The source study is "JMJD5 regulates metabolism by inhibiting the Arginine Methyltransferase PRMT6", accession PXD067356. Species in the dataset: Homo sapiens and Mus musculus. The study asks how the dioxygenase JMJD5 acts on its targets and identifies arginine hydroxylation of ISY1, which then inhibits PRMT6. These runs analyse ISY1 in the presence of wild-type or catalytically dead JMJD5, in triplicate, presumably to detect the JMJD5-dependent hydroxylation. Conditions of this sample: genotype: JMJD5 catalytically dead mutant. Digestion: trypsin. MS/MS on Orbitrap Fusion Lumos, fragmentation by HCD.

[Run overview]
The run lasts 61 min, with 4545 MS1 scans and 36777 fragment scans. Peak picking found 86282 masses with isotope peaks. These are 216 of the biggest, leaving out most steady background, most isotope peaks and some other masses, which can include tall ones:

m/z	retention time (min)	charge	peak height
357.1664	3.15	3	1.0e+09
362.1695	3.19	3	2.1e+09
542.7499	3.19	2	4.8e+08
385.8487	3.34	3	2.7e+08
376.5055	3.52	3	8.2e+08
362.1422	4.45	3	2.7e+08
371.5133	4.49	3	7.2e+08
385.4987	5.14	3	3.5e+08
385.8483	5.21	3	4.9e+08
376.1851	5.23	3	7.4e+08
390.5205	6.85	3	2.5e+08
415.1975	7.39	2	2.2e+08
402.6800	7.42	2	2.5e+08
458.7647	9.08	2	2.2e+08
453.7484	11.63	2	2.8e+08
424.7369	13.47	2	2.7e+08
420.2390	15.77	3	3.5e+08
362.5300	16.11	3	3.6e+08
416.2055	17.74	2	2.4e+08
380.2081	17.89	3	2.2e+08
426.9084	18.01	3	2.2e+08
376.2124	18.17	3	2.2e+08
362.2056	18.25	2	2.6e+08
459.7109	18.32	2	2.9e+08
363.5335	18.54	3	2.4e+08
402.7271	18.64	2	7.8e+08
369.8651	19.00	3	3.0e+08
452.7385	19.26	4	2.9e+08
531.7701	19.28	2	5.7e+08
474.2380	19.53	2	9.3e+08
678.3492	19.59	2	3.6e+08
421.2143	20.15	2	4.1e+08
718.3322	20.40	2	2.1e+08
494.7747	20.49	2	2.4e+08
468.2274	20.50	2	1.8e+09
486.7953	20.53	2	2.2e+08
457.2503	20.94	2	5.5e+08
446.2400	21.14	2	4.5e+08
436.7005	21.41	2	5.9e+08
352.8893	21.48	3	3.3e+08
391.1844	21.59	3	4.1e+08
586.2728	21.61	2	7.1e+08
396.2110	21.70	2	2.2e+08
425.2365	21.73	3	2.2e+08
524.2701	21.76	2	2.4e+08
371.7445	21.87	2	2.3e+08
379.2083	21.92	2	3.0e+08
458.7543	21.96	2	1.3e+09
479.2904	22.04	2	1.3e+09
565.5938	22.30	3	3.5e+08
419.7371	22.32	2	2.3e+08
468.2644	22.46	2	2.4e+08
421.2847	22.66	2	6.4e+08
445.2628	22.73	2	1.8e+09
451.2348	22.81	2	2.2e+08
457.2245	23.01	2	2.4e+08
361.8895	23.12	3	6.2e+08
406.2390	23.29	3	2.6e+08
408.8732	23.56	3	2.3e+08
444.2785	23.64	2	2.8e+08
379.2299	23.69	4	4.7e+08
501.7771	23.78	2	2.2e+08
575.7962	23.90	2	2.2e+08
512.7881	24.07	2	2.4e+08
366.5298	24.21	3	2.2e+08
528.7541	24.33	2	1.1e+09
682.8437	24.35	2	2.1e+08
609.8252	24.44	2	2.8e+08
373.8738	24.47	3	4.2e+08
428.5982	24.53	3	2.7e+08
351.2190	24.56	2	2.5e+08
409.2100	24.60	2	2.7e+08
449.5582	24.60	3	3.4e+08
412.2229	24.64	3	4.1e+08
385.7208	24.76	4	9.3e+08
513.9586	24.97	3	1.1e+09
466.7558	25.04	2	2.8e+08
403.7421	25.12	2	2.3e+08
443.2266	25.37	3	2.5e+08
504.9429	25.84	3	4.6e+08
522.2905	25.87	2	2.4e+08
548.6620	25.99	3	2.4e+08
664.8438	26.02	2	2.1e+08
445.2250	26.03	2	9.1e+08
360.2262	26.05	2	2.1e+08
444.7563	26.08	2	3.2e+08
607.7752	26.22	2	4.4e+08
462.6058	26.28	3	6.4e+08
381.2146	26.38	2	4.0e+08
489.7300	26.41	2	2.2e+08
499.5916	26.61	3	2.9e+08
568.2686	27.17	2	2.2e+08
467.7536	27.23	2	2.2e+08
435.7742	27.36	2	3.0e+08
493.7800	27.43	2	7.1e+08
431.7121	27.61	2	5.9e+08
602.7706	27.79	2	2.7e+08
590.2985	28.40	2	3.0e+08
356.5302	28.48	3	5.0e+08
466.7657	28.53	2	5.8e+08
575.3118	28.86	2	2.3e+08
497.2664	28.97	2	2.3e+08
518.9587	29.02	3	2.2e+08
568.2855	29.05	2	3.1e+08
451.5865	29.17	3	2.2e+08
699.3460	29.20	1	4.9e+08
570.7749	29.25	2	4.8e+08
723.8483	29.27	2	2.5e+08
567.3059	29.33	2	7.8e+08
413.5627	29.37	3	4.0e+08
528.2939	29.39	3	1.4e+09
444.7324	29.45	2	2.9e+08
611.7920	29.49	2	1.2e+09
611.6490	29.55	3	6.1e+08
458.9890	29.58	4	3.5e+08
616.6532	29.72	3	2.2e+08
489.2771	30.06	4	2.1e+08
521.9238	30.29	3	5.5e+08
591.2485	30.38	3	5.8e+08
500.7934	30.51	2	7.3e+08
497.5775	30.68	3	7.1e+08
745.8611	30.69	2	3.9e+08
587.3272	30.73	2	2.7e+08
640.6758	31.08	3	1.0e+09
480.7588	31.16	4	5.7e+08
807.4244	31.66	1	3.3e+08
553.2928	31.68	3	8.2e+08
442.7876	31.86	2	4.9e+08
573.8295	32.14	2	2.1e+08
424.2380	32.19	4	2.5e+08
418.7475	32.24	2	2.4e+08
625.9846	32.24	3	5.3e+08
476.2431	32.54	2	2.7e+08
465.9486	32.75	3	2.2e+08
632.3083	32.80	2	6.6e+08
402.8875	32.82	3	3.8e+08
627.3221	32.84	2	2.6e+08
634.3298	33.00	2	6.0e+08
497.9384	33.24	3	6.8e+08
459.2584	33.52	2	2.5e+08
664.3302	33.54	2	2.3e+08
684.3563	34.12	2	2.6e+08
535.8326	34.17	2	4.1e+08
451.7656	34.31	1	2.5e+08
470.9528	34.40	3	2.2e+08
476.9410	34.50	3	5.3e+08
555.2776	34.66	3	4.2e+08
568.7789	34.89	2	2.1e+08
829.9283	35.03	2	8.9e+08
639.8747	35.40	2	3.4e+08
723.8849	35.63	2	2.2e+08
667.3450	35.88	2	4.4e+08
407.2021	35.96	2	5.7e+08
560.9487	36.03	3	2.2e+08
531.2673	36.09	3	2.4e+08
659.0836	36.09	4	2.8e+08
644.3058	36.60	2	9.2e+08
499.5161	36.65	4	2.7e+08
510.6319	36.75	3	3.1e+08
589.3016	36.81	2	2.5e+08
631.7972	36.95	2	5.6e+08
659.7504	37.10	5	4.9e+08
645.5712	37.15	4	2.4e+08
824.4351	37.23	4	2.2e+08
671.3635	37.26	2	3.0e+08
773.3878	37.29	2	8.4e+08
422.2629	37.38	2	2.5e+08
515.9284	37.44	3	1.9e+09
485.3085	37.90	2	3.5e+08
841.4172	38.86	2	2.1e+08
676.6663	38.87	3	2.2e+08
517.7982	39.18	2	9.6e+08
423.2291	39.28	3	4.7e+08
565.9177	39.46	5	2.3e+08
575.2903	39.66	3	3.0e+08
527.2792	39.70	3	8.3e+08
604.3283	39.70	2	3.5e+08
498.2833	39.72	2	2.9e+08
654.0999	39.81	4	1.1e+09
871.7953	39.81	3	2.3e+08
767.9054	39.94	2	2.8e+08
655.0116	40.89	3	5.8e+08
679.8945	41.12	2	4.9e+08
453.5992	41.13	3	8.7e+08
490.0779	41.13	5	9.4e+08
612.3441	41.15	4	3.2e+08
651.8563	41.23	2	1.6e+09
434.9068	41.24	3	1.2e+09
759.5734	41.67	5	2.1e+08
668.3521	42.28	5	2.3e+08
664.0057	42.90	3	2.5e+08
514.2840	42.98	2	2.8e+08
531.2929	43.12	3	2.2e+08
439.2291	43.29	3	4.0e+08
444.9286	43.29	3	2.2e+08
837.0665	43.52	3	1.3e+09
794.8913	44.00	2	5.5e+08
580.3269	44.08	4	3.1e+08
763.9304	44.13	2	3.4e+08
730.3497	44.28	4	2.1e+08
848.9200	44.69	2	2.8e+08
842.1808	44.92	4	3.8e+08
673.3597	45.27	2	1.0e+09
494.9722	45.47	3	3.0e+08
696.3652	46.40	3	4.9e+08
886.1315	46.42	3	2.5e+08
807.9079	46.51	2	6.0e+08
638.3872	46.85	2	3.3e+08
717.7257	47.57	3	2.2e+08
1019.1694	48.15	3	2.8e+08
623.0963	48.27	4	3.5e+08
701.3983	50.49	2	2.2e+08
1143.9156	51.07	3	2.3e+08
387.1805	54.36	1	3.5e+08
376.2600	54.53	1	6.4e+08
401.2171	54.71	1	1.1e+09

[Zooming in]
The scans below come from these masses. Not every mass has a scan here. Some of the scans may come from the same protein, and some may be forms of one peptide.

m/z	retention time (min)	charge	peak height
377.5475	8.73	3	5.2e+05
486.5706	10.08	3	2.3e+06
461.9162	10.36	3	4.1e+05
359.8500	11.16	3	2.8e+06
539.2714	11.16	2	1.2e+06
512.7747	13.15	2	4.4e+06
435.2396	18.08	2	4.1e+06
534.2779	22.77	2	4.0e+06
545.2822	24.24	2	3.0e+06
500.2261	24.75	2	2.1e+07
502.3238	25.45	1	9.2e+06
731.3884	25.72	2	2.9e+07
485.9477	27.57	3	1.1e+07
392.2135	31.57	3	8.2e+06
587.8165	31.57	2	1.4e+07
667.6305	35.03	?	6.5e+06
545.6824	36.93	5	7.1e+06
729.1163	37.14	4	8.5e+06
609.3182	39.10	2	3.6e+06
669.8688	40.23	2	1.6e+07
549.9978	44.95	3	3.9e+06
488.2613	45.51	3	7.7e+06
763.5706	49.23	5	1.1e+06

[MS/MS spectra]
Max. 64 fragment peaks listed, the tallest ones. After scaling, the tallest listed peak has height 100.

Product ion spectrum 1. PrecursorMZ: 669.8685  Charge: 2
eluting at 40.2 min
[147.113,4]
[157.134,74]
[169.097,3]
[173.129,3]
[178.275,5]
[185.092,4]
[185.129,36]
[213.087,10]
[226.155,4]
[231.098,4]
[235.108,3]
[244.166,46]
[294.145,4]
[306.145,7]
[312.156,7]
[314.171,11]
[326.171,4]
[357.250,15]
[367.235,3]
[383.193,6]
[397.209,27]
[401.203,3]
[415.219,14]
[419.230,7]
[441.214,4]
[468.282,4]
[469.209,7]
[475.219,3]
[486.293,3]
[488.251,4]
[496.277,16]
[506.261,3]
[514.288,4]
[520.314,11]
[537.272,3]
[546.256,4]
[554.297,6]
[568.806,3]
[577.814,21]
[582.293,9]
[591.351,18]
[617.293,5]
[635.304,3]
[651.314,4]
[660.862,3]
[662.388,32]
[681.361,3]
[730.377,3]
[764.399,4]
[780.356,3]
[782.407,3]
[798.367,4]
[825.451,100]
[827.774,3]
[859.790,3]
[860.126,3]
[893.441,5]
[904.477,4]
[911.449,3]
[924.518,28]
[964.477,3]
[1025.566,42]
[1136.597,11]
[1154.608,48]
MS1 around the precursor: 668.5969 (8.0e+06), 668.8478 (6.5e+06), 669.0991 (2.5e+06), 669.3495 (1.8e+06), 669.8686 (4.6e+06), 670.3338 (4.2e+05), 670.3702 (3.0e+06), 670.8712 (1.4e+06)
What it could be:
1. AIETVYAAYLPK (99%)
Source protein: DNA mismatch repair protein Mlh1 (MLH1, P40692)
Fragment matches:
m/z 147.113: y1
m/z 157.134: a2
m/z 185.129: b2
m/z 213.087: int(ET-H2O)
m/z 226.155: y2-H2O
m/z 231.098: int(ET)
m/z 235.108: int(YA)
m/z 244.166: y2
m/z 306.145: int(YAA)
m/z 314.171: b3
m/z 357.250: y3
m/z 397.209: b4-H2O
m/z 415.219: b4
m/z 419.230: int(AAYL)
m/z 469.209: int(YAAY)
m/z 486.293: a5
m/z 496.277: b5-H2O
m/z 514.288: b5
m/z 520.314: y4
m/z 568.806: y10-H2O 2+
m/z 577.814: y10 2+
m/z 591.351: y5
m/z 660.862: p-H2O 2+
m/z 662.388: y6
m/z 730.377: b7-H2O
m/z 825.451: y7
m/z 924.518: y8
m/z 964.477: b9-H2O
m/z 1025.566: y9
m/z 1136.597: y10-H2O
m/z 1154.608: y10

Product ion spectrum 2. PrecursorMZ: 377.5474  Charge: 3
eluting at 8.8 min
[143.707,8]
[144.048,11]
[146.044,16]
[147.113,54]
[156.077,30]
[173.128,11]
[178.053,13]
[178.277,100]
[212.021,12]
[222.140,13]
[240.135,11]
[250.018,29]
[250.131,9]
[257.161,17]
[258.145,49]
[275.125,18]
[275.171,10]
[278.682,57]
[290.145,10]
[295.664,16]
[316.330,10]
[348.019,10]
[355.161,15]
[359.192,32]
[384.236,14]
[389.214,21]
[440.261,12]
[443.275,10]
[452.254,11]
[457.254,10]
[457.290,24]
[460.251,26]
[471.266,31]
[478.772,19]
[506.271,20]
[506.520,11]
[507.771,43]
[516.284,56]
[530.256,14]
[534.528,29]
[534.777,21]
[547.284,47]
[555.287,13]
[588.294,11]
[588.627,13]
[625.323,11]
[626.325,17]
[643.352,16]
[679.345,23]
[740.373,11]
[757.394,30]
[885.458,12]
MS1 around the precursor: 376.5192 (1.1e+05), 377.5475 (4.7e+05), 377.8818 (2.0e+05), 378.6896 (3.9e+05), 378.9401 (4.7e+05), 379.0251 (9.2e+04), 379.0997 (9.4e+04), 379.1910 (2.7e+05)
What it could be:
1. VQRSISANQK (99%)
Source protein: Serine/threonine-protein kinase MARK1 (MARK1, Q9P0L2)
Fragment matches:
m/z 147.113: y1
m/z 257.161: y2-H2O
m/z 258.145: y2-NH3
m/z 275.171: y2
m/z 359.192: int(SISA)
m/z 384.236: b3
m/z 389.214: y3
m/z 443.275: a4
m/z 452.254: y8 2+
m/z 460.251: y4
m/z 471.266: b4
m/z 507.771: y9-NH3 2+
m/z 516.284: y9 2+
m/z 530.256: y5-NH3
m/z 547.284: y5

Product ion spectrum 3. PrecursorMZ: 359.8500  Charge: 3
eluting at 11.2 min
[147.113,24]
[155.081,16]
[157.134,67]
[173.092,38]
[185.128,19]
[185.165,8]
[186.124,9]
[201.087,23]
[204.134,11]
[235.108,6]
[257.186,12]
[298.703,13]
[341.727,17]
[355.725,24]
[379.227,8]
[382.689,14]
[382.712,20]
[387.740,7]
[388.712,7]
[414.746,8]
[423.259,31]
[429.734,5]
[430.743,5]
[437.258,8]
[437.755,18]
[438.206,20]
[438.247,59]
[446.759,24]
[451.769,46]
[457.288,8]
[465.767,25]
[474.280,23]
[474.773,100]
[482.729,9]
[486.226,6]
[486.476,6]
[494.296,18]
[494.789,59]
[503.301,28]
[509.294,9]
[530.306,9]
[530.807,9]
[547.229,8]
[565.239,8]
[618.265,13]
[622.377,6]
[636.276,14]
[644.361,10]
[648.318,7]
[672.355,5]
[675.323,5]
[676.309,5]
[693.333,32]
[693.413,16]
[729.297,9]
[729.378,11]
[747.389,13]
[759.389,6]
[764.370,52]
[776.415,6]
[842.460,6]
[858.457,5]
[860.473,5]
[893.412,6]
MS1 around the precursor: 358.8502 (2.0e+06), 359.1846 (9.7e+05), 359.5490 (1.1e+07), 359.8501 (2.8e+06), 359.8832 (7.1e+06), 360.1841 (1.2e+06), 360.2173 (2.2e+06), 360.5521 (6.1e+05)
What it could be:
1. IAEAGSRMDK (99%)
Source protein: Catenin alpha-1 (CTNNA1, P35221) (or a close relative)
Fragment matches:
m/z 147.113: y1
m/z 157.134: a2
m/z 185.128: b2
m/z 382.689: y7 2+
m/z 438.206: y8-H2O 2+
m/z 482.729: y9 2+
m/z 675.323: y6-H2O
m/z 676.309: y6-NH3
m/z 693.333: y6
m/z 764.370: y7
m/z 893.412: y8

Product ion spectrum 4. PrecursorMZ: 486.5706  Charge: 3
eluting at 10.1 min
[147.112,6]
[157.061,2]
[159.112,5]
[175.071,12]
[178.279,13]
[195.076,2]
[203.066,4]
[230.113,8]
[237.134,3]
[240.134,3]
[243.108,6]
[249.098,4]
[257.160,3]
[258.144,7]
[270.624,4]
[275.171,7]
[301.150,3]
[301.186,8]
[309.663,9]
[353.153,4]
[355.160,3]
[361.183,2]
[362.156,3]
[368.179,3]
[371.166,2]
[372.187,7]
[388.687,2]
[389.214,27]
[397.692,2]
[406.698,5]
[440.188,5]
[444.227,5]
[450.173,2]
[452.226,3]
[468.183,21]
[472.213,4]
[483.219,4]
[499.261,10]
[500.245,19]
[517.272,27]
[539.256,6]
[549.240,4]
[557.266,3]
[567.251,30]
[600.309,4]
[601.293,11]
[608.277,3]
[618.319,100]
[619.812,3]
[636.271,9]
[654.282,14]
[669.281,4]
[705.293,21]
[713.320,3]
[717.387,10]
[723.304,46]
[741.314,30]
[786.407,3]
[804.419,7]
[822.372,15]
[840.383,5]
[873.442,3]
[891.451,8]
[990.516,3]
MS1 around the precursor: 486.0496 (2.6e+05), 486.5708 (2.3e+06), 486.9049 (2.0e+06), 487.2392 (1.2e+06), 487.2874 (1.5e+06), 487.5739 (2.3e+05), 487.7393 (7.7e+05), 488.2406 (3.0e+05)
What it could be:
1. DSQHVSSVTQNQK (99%)
Source protein: AF4/FMR2 family member 1 (AFF1, P51825)
Fragment matches:
m/z 147.112: y1
m/z 175.071: a2
m/z 203.066: b2
m/z 230.113: int(TQ)
m/z 237.134: int(HV)
m/z 243.108: int(QN)
m/z 257.160: y2-H2O
m/z 258.144: y2-NH3
m/z 275.171: y2
m/z 301.150: y5-NH3 2+
m/z 309.663: y5 2+
m/z 362.156: b7-H2O 2+
m/z 371.166: int(QNQ)
m/z 372.187: y3-NH3
m/z 389.214: y3
m/z 440.188: a4
m/z 450.173: b4-H2O
m/z 452.226: int(SQHV)
m/z 468.183: b4
m/z 472.213: int(TQNQ)
m/z 499.261: y4-H2O
m/z 500.245: y4-NH3
m/z 517.272: y4
m/z 539.256: a5
m/z 549.240: b5-H2O
m/z 567.251: b5
m/z 600.309: y5-H2O
m/z 601.293: y5-NH3
m/z 618.319: y5
m/z 619.812: y11-NH3 2+
m/z 636.271: b6-H2O
m/z 654.282: b6
m/z 713.320: a7
m/z 717.387: y6
m/z 723.304: b7-H2O
m/z 741.314: b7
m/z 786.407: y7-H2O
m/z 804.419: y7
m/z 822.372: b8-H2O
m/z 840.383: b8
m/z 873.442: y8-H2O
m/z 891.451: y8
m/z 990.516: y9

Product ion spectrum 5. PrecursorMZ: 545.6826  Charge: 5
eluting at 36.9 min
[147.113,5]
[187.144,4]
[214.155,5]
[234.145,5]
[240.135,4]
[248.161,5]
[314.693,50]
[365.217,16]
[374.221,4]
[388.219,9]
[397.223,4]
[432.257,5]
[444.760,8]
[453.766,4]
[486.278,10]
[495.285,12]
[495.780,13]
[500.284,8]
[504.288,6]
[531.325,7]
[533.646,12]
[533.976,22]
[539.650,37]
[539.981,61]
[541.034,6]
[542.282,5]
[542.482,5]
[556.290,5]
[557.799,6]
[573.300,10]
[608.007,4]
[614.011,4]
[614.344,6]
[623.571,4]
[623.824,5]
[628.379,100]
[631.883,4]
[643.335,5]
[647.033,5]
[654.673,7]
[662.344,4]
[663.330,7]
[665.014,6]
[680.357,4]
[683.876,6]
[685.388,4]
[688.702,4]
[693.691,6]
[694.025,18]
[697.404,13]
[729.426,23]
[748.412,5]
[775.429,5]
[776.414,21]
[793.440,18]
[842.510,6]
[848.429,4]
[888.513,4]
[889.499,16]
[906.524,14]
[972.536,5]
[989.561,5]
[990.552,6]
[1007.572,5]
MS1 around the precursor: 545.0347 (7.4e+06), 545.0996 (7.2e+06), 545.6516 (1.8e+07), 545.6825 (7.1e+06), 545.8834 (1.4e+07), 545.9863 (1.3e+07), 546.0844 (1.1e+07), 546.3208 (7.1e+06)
What it could be:
1. HEVHFLHEESILERVQQHIESK (60%)
Source protein: DNA mismatch repair protein Mlh1 (MLH1, P40692), if the peptide is right
Fragment matches:
m/z 147.113: y1
m/z 234.145: y2
m/z 542.282: p-NH3 5+
m/z 542.482: p-NH3 5+ iso1
m/z 654.673: y16 3+
m/z 683.876: y11 2+
m/z 775.429: y13-NH3 2+

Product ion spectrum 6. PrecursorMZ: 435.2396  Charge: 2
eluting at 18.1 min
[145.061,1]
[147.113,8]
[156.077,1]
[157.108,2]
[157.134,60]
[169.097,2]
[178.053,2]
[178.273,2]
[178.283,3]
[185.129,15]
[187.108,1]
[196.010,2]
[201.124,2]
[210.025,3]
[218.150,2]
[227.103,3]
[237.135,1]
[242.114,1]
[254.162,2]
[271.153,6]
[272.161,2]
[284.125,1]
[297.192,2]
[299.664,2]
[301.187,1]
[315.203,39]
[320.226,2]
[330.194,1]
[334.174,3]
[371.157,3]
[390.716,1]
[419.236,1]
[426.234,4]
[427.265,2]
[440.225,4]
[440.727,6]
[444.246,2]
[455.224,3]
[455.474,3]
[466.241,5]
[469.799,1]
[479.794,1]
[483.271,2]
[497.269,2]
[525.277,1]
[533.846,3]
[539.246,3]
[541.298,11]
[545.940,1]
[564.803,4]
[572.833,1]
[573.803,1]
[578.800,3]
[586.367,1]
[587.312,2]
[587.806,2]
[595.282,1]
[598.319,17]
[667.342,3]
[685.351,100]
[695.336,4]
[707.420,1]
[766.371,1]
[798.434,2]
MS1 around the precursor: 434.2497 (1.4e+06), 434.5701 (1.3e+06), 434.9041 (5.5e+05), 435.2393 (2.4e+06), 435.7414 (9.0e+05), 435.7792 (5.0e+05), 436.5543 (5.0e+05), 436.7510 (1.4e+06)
What it could be:
1. ALSGPEPAK (99%)
Source protein: AF4/FMR2 family member 1 (AFF1, P51825)
Fragment matches:
m/z 145.061: int(SG)
m/z 147.113: y1
m/z 157.134: a2
m/z 169.097: int(PA)
m/z 185.129: b2
m/z 201.124: y2-NH3
m/z 218.150: y2
m/z 227.103: int(PE)
m/z 242.114: int(SGP)
m/z 271.153: y5 2+
m/z 272.161: b3
m/z 284.125: int(GPE)
m/z 297.192: y3-H2O
m/z 299.664: y6 2+
m/z 315.203: y3
m/z 334.174: y7-H2O 2+
m/z 371.157: int(SGPE)
m/z 390.716: y8-H2O 2+
m/z 426.234: b5
m/z 444.246: y4
m/z 541.298: y5
m/z 598.319: y6
m/z 667.342: y7-H2O
m/z 685.351: y7
m/z 798.434: y8

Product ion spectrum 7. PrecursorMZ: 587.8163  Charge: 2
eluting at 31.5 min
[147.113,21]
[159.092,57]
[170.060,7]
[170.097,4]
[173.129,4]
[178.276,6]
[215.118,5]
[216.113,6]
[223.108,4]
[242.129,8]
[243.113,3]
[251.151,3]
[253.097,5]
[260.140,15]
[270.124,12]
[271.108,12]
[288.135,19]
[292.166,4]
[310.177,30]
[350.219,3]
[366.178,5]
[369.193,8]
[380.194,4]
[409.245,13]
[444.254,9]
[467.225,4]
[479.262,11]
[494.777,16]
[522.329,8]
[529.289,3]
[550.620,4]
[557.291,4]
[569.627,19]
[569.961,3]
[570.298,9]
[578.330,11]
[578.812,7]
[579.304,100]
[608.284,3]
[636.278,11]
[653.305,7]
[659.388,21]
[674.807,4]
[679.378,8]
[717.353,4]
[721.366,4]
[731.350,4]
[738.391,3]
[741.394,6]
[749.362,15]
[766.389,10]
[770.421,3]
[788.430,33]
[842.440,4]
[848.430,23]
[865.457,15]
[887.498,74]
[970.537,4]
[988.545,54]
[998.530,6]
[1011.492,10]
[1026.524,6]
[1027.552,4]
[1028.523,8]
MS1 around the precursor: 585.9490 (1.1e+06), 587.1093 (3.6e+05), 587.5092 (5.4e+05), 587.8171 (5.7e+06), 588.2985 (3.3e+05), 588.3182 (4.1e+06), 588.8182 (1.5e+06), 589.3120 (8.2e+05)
What it could be:
1. WTVEHIVYK (99%)
Source protein: DNA mismatch repair protein Mlh1 (MLH1, P40692)
Fragment matches:
m/z 147.113: y1
m/z 159.092: imm W
m/z 251.151: int(HI)
m/z 260.140: a2
m/z 270.124: b2-H2O
m/z 288.135: b2
m/z 292.166: y2-H2O
m/z 310.177: y2
m/z 350.219: int(HIV)
m/z 366.178: int(VEH)
m/z 369.193: b3-H2O
m/z 380.194: int(EHI)
m/z 409.245: y3
m/z 444.254: y7 2+
m/z 467.225: int(TVEH)
m/z 479.262: int(VEHI)
m/z 494.777: y8 2+
m/z 522.329: y4
m/z 578.812: p-H2O 2+
m/z 579.304: p-NH3 2+
m/z 653.305: b5
m/z 659.388: y5
m/z 738.391: a6
m/z 766.389: b6
m/z 770.421: y6-H2O
m/z 788.430: y6
m/z 865.457: b7
m/z 887.498: y7
m/z 970.537: y8-H2O
m/z 988.545: y8
m/z 1028.523: b8

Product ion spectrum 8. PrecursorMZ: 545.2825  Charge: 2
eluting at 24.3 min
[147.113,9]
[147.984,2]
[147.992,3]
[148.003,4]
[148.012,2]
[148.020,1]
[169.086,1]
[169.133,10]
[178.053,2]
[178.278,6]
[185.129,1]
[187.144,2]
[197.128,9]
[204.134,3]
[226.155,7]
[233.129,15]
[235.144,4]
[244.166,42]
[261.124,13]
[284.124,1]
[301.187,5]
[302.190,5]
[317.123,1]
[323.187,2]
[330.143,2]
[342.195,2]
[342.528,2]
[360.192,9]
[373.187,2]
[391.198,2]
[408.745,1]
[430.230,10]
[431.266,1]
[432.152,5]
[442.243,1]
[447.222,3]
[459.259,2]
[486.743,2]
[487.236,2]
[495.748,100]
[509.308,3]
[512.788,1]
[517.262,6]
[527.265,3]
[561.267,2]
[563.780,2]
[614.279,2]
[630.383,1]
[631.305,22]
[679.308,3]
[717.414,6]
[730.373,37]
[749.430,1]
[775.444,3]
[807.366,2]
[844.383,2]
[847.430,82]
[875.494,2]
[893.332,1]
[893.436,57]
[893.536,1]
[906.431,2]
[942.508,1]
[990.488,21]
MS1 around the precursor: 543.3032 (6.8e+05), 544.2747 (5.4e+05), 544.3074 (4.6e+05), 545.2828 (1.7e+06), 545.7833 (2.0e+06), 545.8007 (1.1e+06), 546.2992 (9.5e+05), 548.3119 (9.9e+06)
What it could be:
1. VPYVNSPGEK (99%)
Source protein: Prickle-like protein 1 (PRICKLE1, Q96MT3) (or a close relative)
Fragment matches:
m/z 147.113: y1
m/z 169.133: a2
m/z 197.128: b2
m/z 233.129: int(PY-CO)
m/z 261.124: int(PY)
m/z 284.124: int(PGE)
m/z 360.192: b3
m/z 430.230: y4
m/z 431.266: a4
m/z 447.222: y8 2+
m/z 459.259: b4
m/z 486.743: y9-H2O 2+
m/z 487.236: y9-NH3 2+
m/z 495.748: y9 2+
m/z 517.262: y5
m/z 561.267: int(PYVNS)
m/z 614.279: y6-NH3
m/z 631.305: y6
m/z 730.373: y7
m/z 893.436: y8
m/z 990.488: y9

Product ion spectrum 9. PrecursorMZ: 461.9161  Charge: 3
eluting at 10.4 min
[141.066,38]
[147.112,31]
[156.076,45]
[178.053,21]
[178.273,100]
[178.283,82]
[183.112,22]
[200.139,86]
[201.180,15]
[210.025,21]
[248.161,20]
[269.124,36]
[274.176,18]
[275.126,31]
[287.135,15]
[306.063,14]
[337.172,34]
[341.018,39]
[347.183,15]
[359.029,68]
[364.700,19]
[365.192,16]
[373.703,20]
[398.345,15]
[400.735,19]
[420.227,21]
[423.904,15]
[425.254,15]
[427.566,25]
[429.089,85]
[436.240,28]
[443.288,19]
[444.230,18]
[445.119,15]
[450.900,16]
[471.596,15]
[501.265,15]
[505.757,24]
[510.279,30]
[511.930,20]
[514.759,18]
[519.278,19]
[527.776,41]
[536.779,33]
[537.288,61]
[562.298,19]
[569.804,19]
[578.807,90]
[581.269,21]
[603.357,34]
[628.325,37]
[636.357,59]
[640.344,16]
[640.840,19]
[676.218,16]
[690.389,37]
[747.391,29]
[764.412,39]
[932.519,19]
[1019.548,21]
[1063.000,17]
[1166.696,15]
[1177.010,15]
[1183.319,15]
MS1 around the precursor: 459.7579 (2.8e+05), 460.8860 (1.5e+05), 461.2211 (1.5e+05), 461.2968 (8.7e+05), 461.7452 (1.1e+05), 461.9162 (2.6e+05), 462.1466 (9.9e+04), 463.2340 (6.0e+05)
What it could be:
1. NLHSEISGKRDK (99%)
Source protein: Desmoplakin (DSP, P15924)
Fragment matches:
m/z 147.112: y1
m/z 200.139: a2
m/z 347.183: b3-H2O
m/z 365.192: b3
m/z 423.904: y11 3+
m/z 501.265: y9-H2O 2+
m/z 510.279: y9 2+
m/z 569.804: y10-H2O 2+
m/z 578.807: y10 2+
m/z 581.269: b5
m/z 603.357: y5
m/z 690.389: y6
m/z 932.519: y8
m/z 1019.548: y9

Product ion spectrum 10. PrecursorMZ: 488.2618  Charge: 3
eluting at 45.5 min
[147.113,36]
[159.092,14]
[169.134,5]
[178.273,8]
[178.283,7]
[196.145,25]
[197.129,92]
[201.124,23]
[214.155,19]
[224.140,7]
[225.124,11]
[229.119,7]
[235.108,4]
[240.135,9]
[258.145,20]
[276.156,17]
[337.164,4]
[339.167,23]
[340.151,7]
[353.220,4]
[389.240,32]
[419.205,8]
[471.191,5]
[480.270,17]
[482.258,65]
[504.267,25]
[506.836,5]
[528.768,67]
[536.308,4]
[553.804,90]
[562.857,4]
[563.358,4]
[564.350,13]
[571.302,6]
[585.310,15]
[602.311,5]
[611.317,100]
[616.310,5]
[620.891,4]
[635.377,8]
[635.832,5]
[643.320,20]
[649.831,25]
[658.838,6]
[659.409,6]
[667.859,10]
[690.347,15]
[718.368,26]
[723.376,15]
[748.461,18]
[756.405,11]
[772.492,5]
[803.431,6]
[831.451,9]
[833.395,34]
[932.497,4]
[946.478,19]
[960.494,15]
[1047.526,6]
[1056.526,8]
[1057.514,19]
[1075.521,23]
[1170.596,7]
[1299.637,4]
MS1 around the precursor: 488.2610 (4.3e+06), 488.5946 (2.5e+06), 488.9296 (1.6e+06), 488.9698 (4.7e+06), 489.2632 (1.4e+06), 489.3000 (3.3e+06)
What it could be:
1. QIDFRLWDLEK (99%)
Source protein: Desmoplakin (DSP, P15924)
Fragment matches:
m/z 147.113: y1
m/z 159.092: imm W
m/z 201.124: int(ID-CO)
m/z 214.155: a2
m/z 224.140: b2-H2O
m/z 225.124: b2-NH3
m/z 229.119: int(ID)
m/z 258.145: y2-H2O
m/z 276.156: y2
m/z 337.164: y5-NH3 2+
m/z 339.167: b3-H2O
m/z 340.151: b3-NH3
m/z 389.240: y3
m/z 419.205: int(DFR)
m/z 480.270: y7 2+
m/z 482.258: p-H2O 3+
m/z 504.267: y4
m/z 528.768: b8-H2O 2+
m/z 553.804: y8 2+
m/z 571.302: int(RLWD)
m/z 585.310: b9-H2O 2+
m/z 602.311: y9-H2O 2+
m/z 611.317: y9 2+
m/z 643.320: b5-NH3
m/z 649.831: b10-H2O 2+
m/z 658.838: b10 2+
m/z 667.859: y10 2+
m/z 690.347: y5
m/z 756.405: b6-NH3
m/z 803.431: y6
m/z 1056.526: b8-H2O
m/z 1057.514: b8-NH3
m/z 1170.596: b9-NH3
m/z 1299.637: b10-NH3

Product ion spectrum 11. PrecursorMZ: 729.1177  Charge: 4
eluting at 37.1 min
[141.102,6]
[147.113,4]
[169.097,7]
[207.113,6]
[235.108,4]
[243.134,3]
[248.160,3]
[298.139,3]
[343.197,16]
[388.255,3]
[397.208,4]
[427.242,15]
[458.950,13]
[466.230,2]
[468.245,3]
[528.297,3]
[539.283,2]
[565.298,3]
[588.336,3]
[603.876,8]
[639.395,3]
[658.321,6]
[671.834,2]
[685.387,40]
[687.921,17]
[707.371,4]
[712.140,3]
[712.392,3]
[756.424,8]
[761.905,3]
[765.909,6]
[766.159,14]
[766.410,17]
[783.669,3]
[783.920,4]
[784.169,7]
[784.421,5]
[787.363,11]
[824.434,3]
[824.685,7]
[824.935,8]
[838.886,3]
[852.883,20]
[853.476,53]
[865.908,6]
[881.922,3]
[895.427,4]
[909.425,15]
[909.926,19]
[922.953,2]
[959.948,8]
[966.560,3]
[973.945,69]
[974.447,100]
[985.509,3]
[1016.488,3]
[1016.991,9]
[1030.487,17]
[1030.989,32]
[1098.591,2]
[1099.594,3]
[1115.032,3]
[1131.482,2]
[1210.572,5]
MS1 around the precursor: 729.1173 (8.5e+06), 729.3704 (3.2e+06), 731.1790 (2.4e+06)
What it could be:
1. TDISSGRARQQDEEMLELPAPAEVAAK at M+1 (90%)
Source protein: DNA mismatch repair protein Mlh1 (MLH1, P40692)
Fragment matches:
m/z 141.102: int(PA-CO)
m/z 147.113: y1
m/z 169.097: int(PA)
m/z 243.134: int(LE)
m/z 298.139: int(PAE)
m/z 343.197: y7 2+
m/z 388.255: y4
m/z 397.208: int(PAEV)
m/z 427.242: y9 2+
m/z 466.230: int(PAPAE)
m/z 468.245: int(PAEVA)
m/z 539.283: int(PAEVAA)
m/z 565.298: int(PAPAEV)
m/z 588.336: y6
m/z 658.321: b12 2+
m/z 685.387: y7
m/z 756.424: y8
m/z 787.363: b14 2+
m/z 852.883: b15 2+
m/z 853.476: y9
m/z 909.425: b16 2+
m/z 909.926: b16 2+ iso1
m/z 966.560: y10
m/z 973.945: b17 2+
m/z 974.447: b17 2+ iso1
m/z 1030.487: b18 2+
m/z 1030.989: b18 2+ iso1

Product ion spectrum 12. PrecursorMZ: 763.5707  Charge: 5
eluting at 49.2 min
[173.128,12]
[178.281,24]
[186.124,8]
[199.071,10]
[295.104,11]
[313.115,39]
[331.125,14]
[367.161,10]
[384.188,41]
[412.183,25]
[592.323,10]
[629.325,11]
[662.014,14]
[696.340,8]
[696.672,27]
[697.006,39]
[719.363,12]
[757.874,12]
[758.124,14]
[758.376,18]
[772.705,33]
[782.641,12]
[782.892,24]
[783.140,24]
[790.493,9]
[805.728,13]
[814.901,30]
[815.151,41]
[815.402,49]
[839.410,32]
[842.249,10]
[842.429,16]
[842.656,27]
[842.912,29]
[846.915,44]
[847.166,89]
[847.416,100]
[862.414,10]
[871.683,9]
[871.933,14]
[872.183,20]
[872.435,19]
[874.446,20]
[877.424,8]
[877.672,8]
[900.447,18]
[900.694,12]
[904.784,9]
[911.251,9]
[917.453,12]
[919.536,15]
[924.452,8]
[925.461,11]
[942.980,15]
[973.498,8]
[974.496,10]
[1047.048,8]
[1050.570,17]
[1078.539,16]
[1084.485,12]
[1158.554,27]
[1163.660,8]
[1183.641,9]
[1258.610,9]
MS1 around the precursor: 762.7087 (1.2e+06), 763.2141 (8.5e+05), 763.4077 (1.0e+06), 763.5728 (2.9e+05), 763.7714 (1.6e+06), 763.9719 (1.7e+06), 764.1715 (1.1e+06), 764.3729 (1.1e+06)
What it could be:
1. ESNVQEVRC[Carbamidomethyl]PVTVC[Carbamidomethyl]GDVHGQFHDLMELFRIGGK (90%)
Source protein: Serine/threonine-protein phosphatase 2A catalytic subunit alpha isoform (PPP2CA, P67775) (or a close relative)
Fragment matches:
m/z 186.124: y2-H2O
m/z 199.071: b2-H2O
m/z 313.115: b3-H2O
m/z 331.125: b3
m/z 412.183: b4-H2O
m/z 662.014: y17 3+
m/z 719.363: y19 3+
m/z 772.705: y20 3+
m/z 790.493: y7
m/z 805.728: y21 3+
m/z 839.410: y22 3+
m/z 872.435: y23 3+
m/z 874.446: y15 2+
m/z 904.784: y24 3+
m/z 919.536: y8
m/z 924.452: b8-H2O
m/z 942.980: y16 2+
m/z 1050.570: y9
m/z 1078.539: y19 2+
m/z 1084.485: b9-H2O
m/z 1158.554: y20 2+
m/z 1163.660: y10
m/z 1258.610: y22 2+

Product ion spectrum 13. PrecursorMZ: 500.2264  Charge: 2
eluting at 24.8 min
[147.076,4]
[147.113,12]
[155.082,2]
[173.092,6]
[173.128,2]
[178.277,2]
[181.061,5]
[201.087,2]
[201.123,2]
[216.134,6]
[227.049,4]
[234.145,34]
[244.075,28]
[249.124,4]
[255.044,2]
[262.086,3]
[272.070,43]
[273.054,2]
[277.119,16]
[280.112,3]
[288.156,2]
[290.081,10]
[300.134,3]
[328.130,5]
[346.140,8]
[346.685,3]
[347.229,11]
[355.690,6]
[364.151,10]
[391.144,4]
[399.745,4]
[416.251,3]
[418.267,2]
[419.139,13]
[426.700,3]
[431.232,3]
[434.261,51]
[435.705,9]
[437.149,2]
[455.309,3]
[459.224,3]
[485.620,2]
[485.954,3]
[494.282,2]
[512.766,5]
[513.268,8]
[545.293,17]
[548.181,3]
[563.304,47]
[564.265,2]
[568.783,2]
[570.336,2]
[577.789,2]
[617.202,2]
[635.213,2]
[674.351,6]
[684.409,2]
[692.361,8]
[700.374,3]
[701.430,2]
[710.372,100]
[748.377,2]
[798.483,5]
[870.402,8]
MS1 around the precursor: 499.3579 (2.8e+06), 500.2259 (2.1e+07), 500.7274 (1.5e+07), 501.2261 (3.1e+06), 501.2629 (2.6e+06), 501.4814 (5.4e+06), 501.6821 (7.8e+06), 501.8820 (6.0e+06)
What it could be:
1. EC[Carbamidomethyl]FESLSK (99%)
Source protein: DNA mismatch repair protein Mlh1 (MLH1, P40692)
Fragment matches:
m/z 147.113: y1
m/z 173.128: int(SL-CO)
m/z 201.123: int(SL)
m/z 216.134: y2-H2O
m/z 234.145: y2
m/z 249.124: int(FE-CO)
m/z 262.086: a2
m/z 272.070: b2-H2O
m/z 277.119: int(FE)
m/z 288.156: int(SLS)
m/z 290.081: b2
m/z 346.140: int(FES-H2O)
m/z 346.685: y6-H2O 2+
m/z 347.229: y3
m/z 355.690: y6 2+
m/z 364.151: int(FES)
m/z 416.251: y4-H2O
m/z 419.139: b3-H2O
m/z 426.700: y7-H2O 2+
m/z 434.261: y4
m/z 435.705: y7 2+
m/z 437.149: b3
m/z 545.293: y5-H2O
m/z 548.181: b4-H2O
m/z 563.304: y5
m/z 635.213: b5-H2O
m/z 692.361: y6-H2O
m/z 710.372: y6
m/z 870.402: y7

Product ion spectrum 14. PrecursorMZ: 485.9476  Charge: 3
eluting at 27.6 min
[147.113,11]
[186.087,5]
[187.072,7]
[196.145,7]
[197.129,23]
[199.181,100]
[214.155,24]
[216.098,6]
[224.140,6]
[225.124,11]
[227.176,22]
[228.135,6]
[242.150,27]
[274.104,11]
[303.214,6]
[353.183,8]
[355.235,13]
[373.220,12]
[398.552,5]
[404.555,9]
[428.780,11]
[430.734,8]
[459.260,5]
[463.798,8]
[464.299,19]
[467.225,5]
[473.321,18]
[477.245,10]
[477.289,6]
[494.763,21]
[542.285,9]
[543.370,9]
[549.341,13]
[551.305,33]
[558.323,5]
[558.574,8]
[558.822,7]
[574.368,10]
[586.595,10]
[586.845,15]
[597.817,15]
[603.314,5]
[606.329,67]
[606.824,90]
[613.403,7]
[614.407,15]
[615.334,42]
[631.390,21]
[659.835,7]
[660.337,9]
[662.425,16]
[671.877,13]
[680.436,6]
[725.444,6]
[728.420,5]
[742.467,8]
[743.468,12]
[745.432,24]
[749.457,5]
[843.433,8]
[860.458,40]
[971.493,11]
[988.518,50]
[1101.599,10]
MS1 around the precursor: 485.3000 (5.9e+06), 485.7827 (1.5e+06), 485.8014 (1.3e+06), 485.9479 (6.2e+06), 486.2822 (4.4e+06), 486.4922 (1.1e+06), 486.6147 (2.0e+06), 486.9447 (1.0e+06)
What it could be:
1. LIQIQDNGTGIRK (99%)
Source protein: DNA mismatch repair protein Mlh1 (MLH1, P40692)
Fragment matches:
m/z 147.113: y1
m/z 199.181: a2
m/z 214.155: int(IQ-CO)
m/z 216.098: int(GTG)
m/z 227.176: b2
m/z 242.150: int(IQ)
m/z 303.214: y2
m/z 355.235: b3
m/z 373.220: y7 2+
m/z 430.734: y8 2+
m/z 473.321: y4
m/z 494.763: y9 2+
m/z 551.305: y10 2+
m/z 574.368: y5
m/z 606.329: y11-H2O 2+
m/z 606.824: y11-NH3 2+
m/z 615.334: y11 2+
m/z 631.390: y6
m/z 671.877: y12 2+
m/z 728.420: p 2+
m/z 745.432: y7
m/z 843.433: y8-NH3
m/z 860.458: y8
m/z 971.493: y9-NH3
m/z 988.518: y9
m/z 1101.599: y10

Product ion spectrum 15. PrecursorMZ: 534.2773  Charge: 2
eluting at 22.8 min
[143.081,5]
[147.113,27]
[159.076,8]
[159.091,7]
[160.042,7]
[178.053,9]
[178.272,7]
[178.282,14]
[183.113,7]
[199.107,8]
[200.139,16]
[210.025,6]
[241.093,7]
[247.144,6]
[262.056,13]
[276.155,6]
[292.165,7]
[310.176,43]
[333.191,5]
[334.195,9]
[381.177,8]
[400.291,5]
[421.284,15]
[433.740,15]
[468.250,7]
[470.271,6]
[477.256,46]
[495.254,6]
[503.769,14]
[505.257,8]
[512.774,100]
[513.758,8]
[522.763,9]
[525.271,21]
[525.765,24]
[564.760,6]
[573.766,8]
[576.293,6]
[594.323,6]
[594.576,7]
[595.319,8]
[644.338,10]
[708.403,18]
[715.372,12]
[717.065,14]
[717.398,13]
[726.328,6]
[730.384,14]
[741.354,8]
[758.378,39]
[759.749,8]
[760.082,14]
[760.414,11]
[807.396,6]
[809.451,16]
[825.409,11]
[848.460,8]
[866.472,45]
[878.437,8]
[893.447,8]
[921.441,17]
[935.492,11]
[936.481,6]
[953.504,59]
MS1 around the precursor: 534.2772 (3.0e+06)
What it could be:
1. [Carbamyl]-ASGTLREYK (85%)
Source protein: Large ribosomal subunit protein eL20 (RPL18A, Q02543)
Fragment matches:
m/z 147.113: y1
m/z 159.076: int(GT)
m/z 241.093: b3-H2O
m/z 292.165: y2-H2O
m/z 310.176: y2
m/z 433.740: y7 2+
m/z 468.250: y8-H2O 2+
m/z 477.256: y8 2+
m/z 525.271: p-H2O 2+
m/z 525.765: p-NH3 2+
m/z 595.319: y4
m/z 708.403: y5
m/z 730.384: a7
m/z 741.354: b7-NH3
m/z 758.378: b7
m/z 809.451: y6
m/z 848.460: y7-H2O
m/z 866.472: y7
m/z 893.447: a8
m/z 921.441: b8
m/z 935.492: y8-H2O
m/z 936.481: y8-NH3
m/z 953.504: y8

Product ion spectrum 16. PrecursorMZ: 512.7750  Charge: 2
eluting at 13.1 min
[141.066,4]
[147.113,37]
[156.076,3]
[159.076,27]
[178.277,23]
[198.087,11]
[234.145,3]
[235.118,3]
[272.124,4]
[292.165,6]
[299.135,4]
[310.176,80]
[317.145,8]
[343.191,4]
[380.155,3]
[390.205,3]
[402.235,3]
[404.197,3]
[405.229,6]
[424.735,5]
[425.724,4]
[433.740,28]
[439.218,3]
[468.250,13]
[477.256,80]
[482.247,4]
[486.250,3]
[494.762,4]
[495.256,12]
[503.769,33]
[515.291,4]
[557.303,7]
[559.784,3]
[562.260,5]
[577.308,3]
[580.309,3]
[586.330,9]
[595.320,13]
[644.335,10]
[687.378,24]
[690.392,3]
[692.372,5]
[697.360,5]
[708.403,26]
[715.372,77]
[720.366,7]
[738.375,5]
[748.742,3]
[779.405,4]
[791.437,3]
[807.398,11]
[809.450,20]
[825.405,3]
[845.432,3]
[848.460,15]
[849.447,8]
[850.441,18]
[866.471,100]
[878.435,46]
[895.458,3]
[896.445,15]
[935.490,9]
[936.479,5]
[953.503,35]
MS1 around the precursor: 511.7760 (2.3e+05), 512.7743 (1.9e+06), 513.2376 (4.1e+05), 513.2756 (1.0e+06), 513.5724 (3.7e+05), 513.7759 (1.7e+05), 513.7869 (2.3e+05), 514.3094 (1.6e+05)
Against scan 15, the neutral mass is about 43.00 Da lighter. Shared peaks include scan 15's y2, y4, y5, y6, y7, y7 2+, y8 and y8 2+. Moved by the same mass: scan 15's b7 to 715.372, b8 to 878.435.
What it could be:
1. ASGTLREYK (99%)
Source protein: Large ribosomal subunit protein eL20 (RPL18A, Q02543)
Fragment matches:
m/z 141.066: b2-H2O
m/z 147.113: y1
m/z 159.076: b2
m/z 198.087: b3-H2O
m/z 292.165: y2-H2O
m/z 299.135: b4-H2O
m/z 310.176: y2
m/z 317.145: b4
m/z 405.229: y6 2+
m/z 424.735: y7-H2O 2+
m/z 433.740: y7 2+
m/z 439.218: y3
m/z 468.250: y8-H2O 2+
m/z 477.256: y8 2+
m/z 503.769: p-H2O 2+
m/z 577.308: y4-H2O
m/z 586.330: b6
m/z 595.320: y4
m/z 687.378: a7
m/z 690.392: y5-H2O
m/z 697.360: b7-H2O
m/z 708.403: y5
m/z 715.372: b7
m/z 791.437: y6-H2O
m/z 809.450: y6
m/z 848.460: y7-H2O
m/z 849.447: y7-NH3
m/z 850.441: a8
m/z 866.471: y7
m/z 878.435: b8
m/z 935.490: y8-H2O
m/z 936.479: y8-NH3
m/z 953.503: y8

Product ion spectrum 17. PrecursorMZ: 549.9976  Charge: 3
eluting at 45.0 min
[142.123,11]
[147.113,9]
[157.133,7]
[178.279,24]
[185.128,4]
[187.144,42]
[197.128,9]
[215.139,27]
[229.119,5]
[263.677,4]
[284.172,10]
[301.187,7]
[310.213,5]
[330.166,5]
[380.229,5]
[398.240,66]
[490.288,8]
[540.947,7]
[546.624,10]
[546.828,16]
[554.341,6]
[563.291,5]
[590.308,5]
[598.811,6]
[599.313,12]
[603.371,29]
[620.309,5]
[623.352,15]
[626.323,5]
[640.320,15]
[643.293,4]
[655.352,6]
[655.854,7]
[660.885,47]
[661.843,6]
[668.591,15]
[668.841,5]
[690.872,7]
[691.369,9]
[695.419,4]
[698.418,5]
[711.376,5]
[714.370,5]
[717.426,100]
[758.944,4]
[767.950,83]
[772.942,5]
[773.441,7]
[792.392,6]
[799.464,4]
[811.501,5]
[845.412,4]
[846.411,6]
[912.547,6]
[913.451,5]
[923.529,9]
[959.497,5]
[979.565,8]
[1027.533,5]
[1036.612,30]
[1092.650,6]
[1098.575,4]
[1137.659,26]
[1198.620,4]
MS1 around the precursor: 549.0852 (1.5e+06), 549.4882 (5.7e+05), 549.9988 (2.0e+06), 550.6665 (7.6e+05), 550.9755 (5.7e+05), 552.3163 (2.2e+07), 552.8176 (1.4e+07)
What it could be:
1. ITLDLLSRIPQPPGK (99%)
Source protein: AF4/FMR2 family member 1 (AFF1, P51825)
Fragment matches:
m/z 147.113: y1
m/z 187.144: a2
m/z 197.128: b2-H2O
m/z 215.139: b2
m/z 229.119: int(LD)
m/z 301.187: y3
m/z 310.213: b3-H2O
m/z 330.166: int(TLD)
m/z 380.229: y4-H2O
m/z 398.240: y4
m/z 490.288: y9 2+
m/z 546.828: y10 2+
m/z 603.371: y11 2+
m/z 623.352: y6
m/z 660.885: y12 2+
m/z 717.426: y13 2+
m/z 758.944: y14-H2O 2+
m/z 767.950: y14 2+
m/z 912.547: b8
m/z 979.565: y9
m/z 1092.650: y10

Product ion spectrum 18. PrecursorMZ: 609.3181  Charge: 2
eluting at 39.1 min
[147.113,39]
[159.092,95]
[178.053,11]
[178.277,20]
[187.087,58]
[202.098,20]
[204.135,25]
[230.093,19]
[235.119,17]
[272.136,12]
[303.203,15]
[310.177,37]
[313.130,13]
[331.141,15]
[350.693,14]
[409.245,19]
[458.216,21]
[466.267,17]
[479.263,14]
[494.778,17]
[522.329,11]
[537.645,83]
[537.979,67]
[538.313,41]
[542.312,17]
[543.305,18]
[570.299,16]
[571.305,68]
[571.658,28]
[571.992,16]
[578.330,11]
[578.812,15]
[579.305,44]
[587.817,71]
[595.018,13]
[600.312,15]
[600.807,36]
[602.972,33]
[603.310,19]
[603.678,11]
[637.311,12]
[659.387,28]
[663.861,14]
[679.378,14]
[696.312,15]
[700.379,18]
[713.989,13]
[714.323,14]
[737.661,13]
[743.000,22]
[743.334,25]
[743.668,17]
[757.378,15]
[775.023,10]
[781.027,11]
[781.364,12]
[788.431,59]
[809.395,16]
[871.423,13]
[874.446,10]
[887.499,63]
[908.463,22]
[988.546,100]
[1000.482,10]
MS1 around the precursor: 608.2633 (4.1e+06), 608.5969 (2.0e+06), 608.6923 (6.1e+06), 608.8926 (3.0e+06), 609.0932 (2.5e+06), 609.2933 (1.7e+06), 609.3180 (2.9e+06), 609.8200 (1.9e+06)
Against scan 7, this peptide measures about 43.00 Da heavier. The peaks in common include that scan's y2, y3, y4, y5, y6, y7, y8 and y8 2+. Shifted by that mass: that scan's b2 to 331.141, b5 to 696.312, b6 to 809.395, b7 to 908.463.
What it could be:
1. [Carbamyl]-WTVEHIVYK (85%)
Source protein: DNA mismatch repair protein Mlh1 (MLH1, P40692)
Fragment matches:
m/z 147.113: y1
m/z 159.092: imm W
m/z 202.098: a1
m/z 230.093: b1
m/z 310.177: y2
m/z 313.130: b2-H2O
m/z 331.141: b2
m/z 409.245: y3
m/z 479.263: int(VEHI)
m/z 494.778: y8 2+
m/z 522.329: y4
m/z 600.312: p-H2O 2+
m/z 600.807: p-NH3 2+
m/z 659.387: y5
m/z 696.312: b5
m/z 788.431: y6
m/z 809.395: b6
m/z 887.499: y7
m/z 908.463: b7
m/z 988.546: y8

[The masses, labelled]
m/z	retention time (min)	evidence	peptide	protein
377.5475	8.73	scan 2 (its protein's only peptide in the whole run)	VQRSISANQK	MARK1 (rests on one peptide)
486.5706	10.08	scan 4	DSQHVSSVTQNQK	AFF1
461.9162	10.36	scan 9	NLHSEISGKRDK	DSP
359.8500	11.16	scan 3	IAEAGSRMDK	CTNNA1 (or a close relative)
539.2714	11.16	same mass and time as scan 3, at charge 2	IAEAGSRMDK	CTNNA1 (or a close relative)
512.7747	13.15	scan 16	ASGTLREYK	RPL18A
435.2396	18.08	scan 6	ALSGPEPAK	AFF1
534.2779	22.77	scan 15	[Carbamyl]-ASGTLREYK	RPL18A
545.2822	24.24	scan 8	VPYVNSPGEK	PRICKLE1 (or a close relative)
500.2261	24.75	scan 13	EC[Carbamidomethyl]FESLSK	MLH1
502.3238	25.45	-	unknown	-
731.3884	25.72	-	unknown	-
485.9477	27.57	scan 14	LIQIQDNGTGIRK	MLH1
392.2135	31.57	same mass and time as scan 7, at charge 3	WTVEHIVYK	MLH1
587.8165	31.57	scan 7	WTVEHIVYK	MLH1
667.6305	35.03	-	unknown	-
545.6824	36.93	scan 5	HEVHFLHEESILERVQQHIESK (uncertain)	MLH1, if the peptide is right
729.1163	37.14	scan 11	TDISSGRARQQDEEMLELPAPAEVAAK at M+1	MLH1
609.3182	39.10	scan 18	[Carbamyl]-WTVEHIVYK	MLH1
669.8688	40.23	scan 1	AIETVYAAYLPK	MLH1
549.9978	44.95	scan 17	ITLDLLSRIPQPPGK	AFF1
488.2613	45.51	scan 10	QIDFRLWDLEK	DSP
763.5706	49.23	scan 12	ESNVQEVRC[Carbamidomethyl]PVTVC[Carbamidomethyl]GDVHGQFHDLMELFRIGGK	PPP2CA (or a close relative)

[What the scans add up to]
- Scans 1, 7, 11, 13, 14 and 18: 5 peptides of DNA mismatch repair protein Mlh1 (MLH1, P40692). These scans cover residues 58-70, 275-286, 417-443, 671-678 and 714-722 of its 756 residues. Scan 5 may belong here too.
- Scans 4, 6 and 17: 3 peptides of AF4/FMR2 family member 1 (AFF1, P51825). These scans cover residues 391-403, 682-690 and 765-779 of its 1210 residues.
- Scans 9 and 10: 2 peptides of Desmoplakin (DSP, P15924). These scans cover residues 873-883 and 932-943 of its 2871 residues.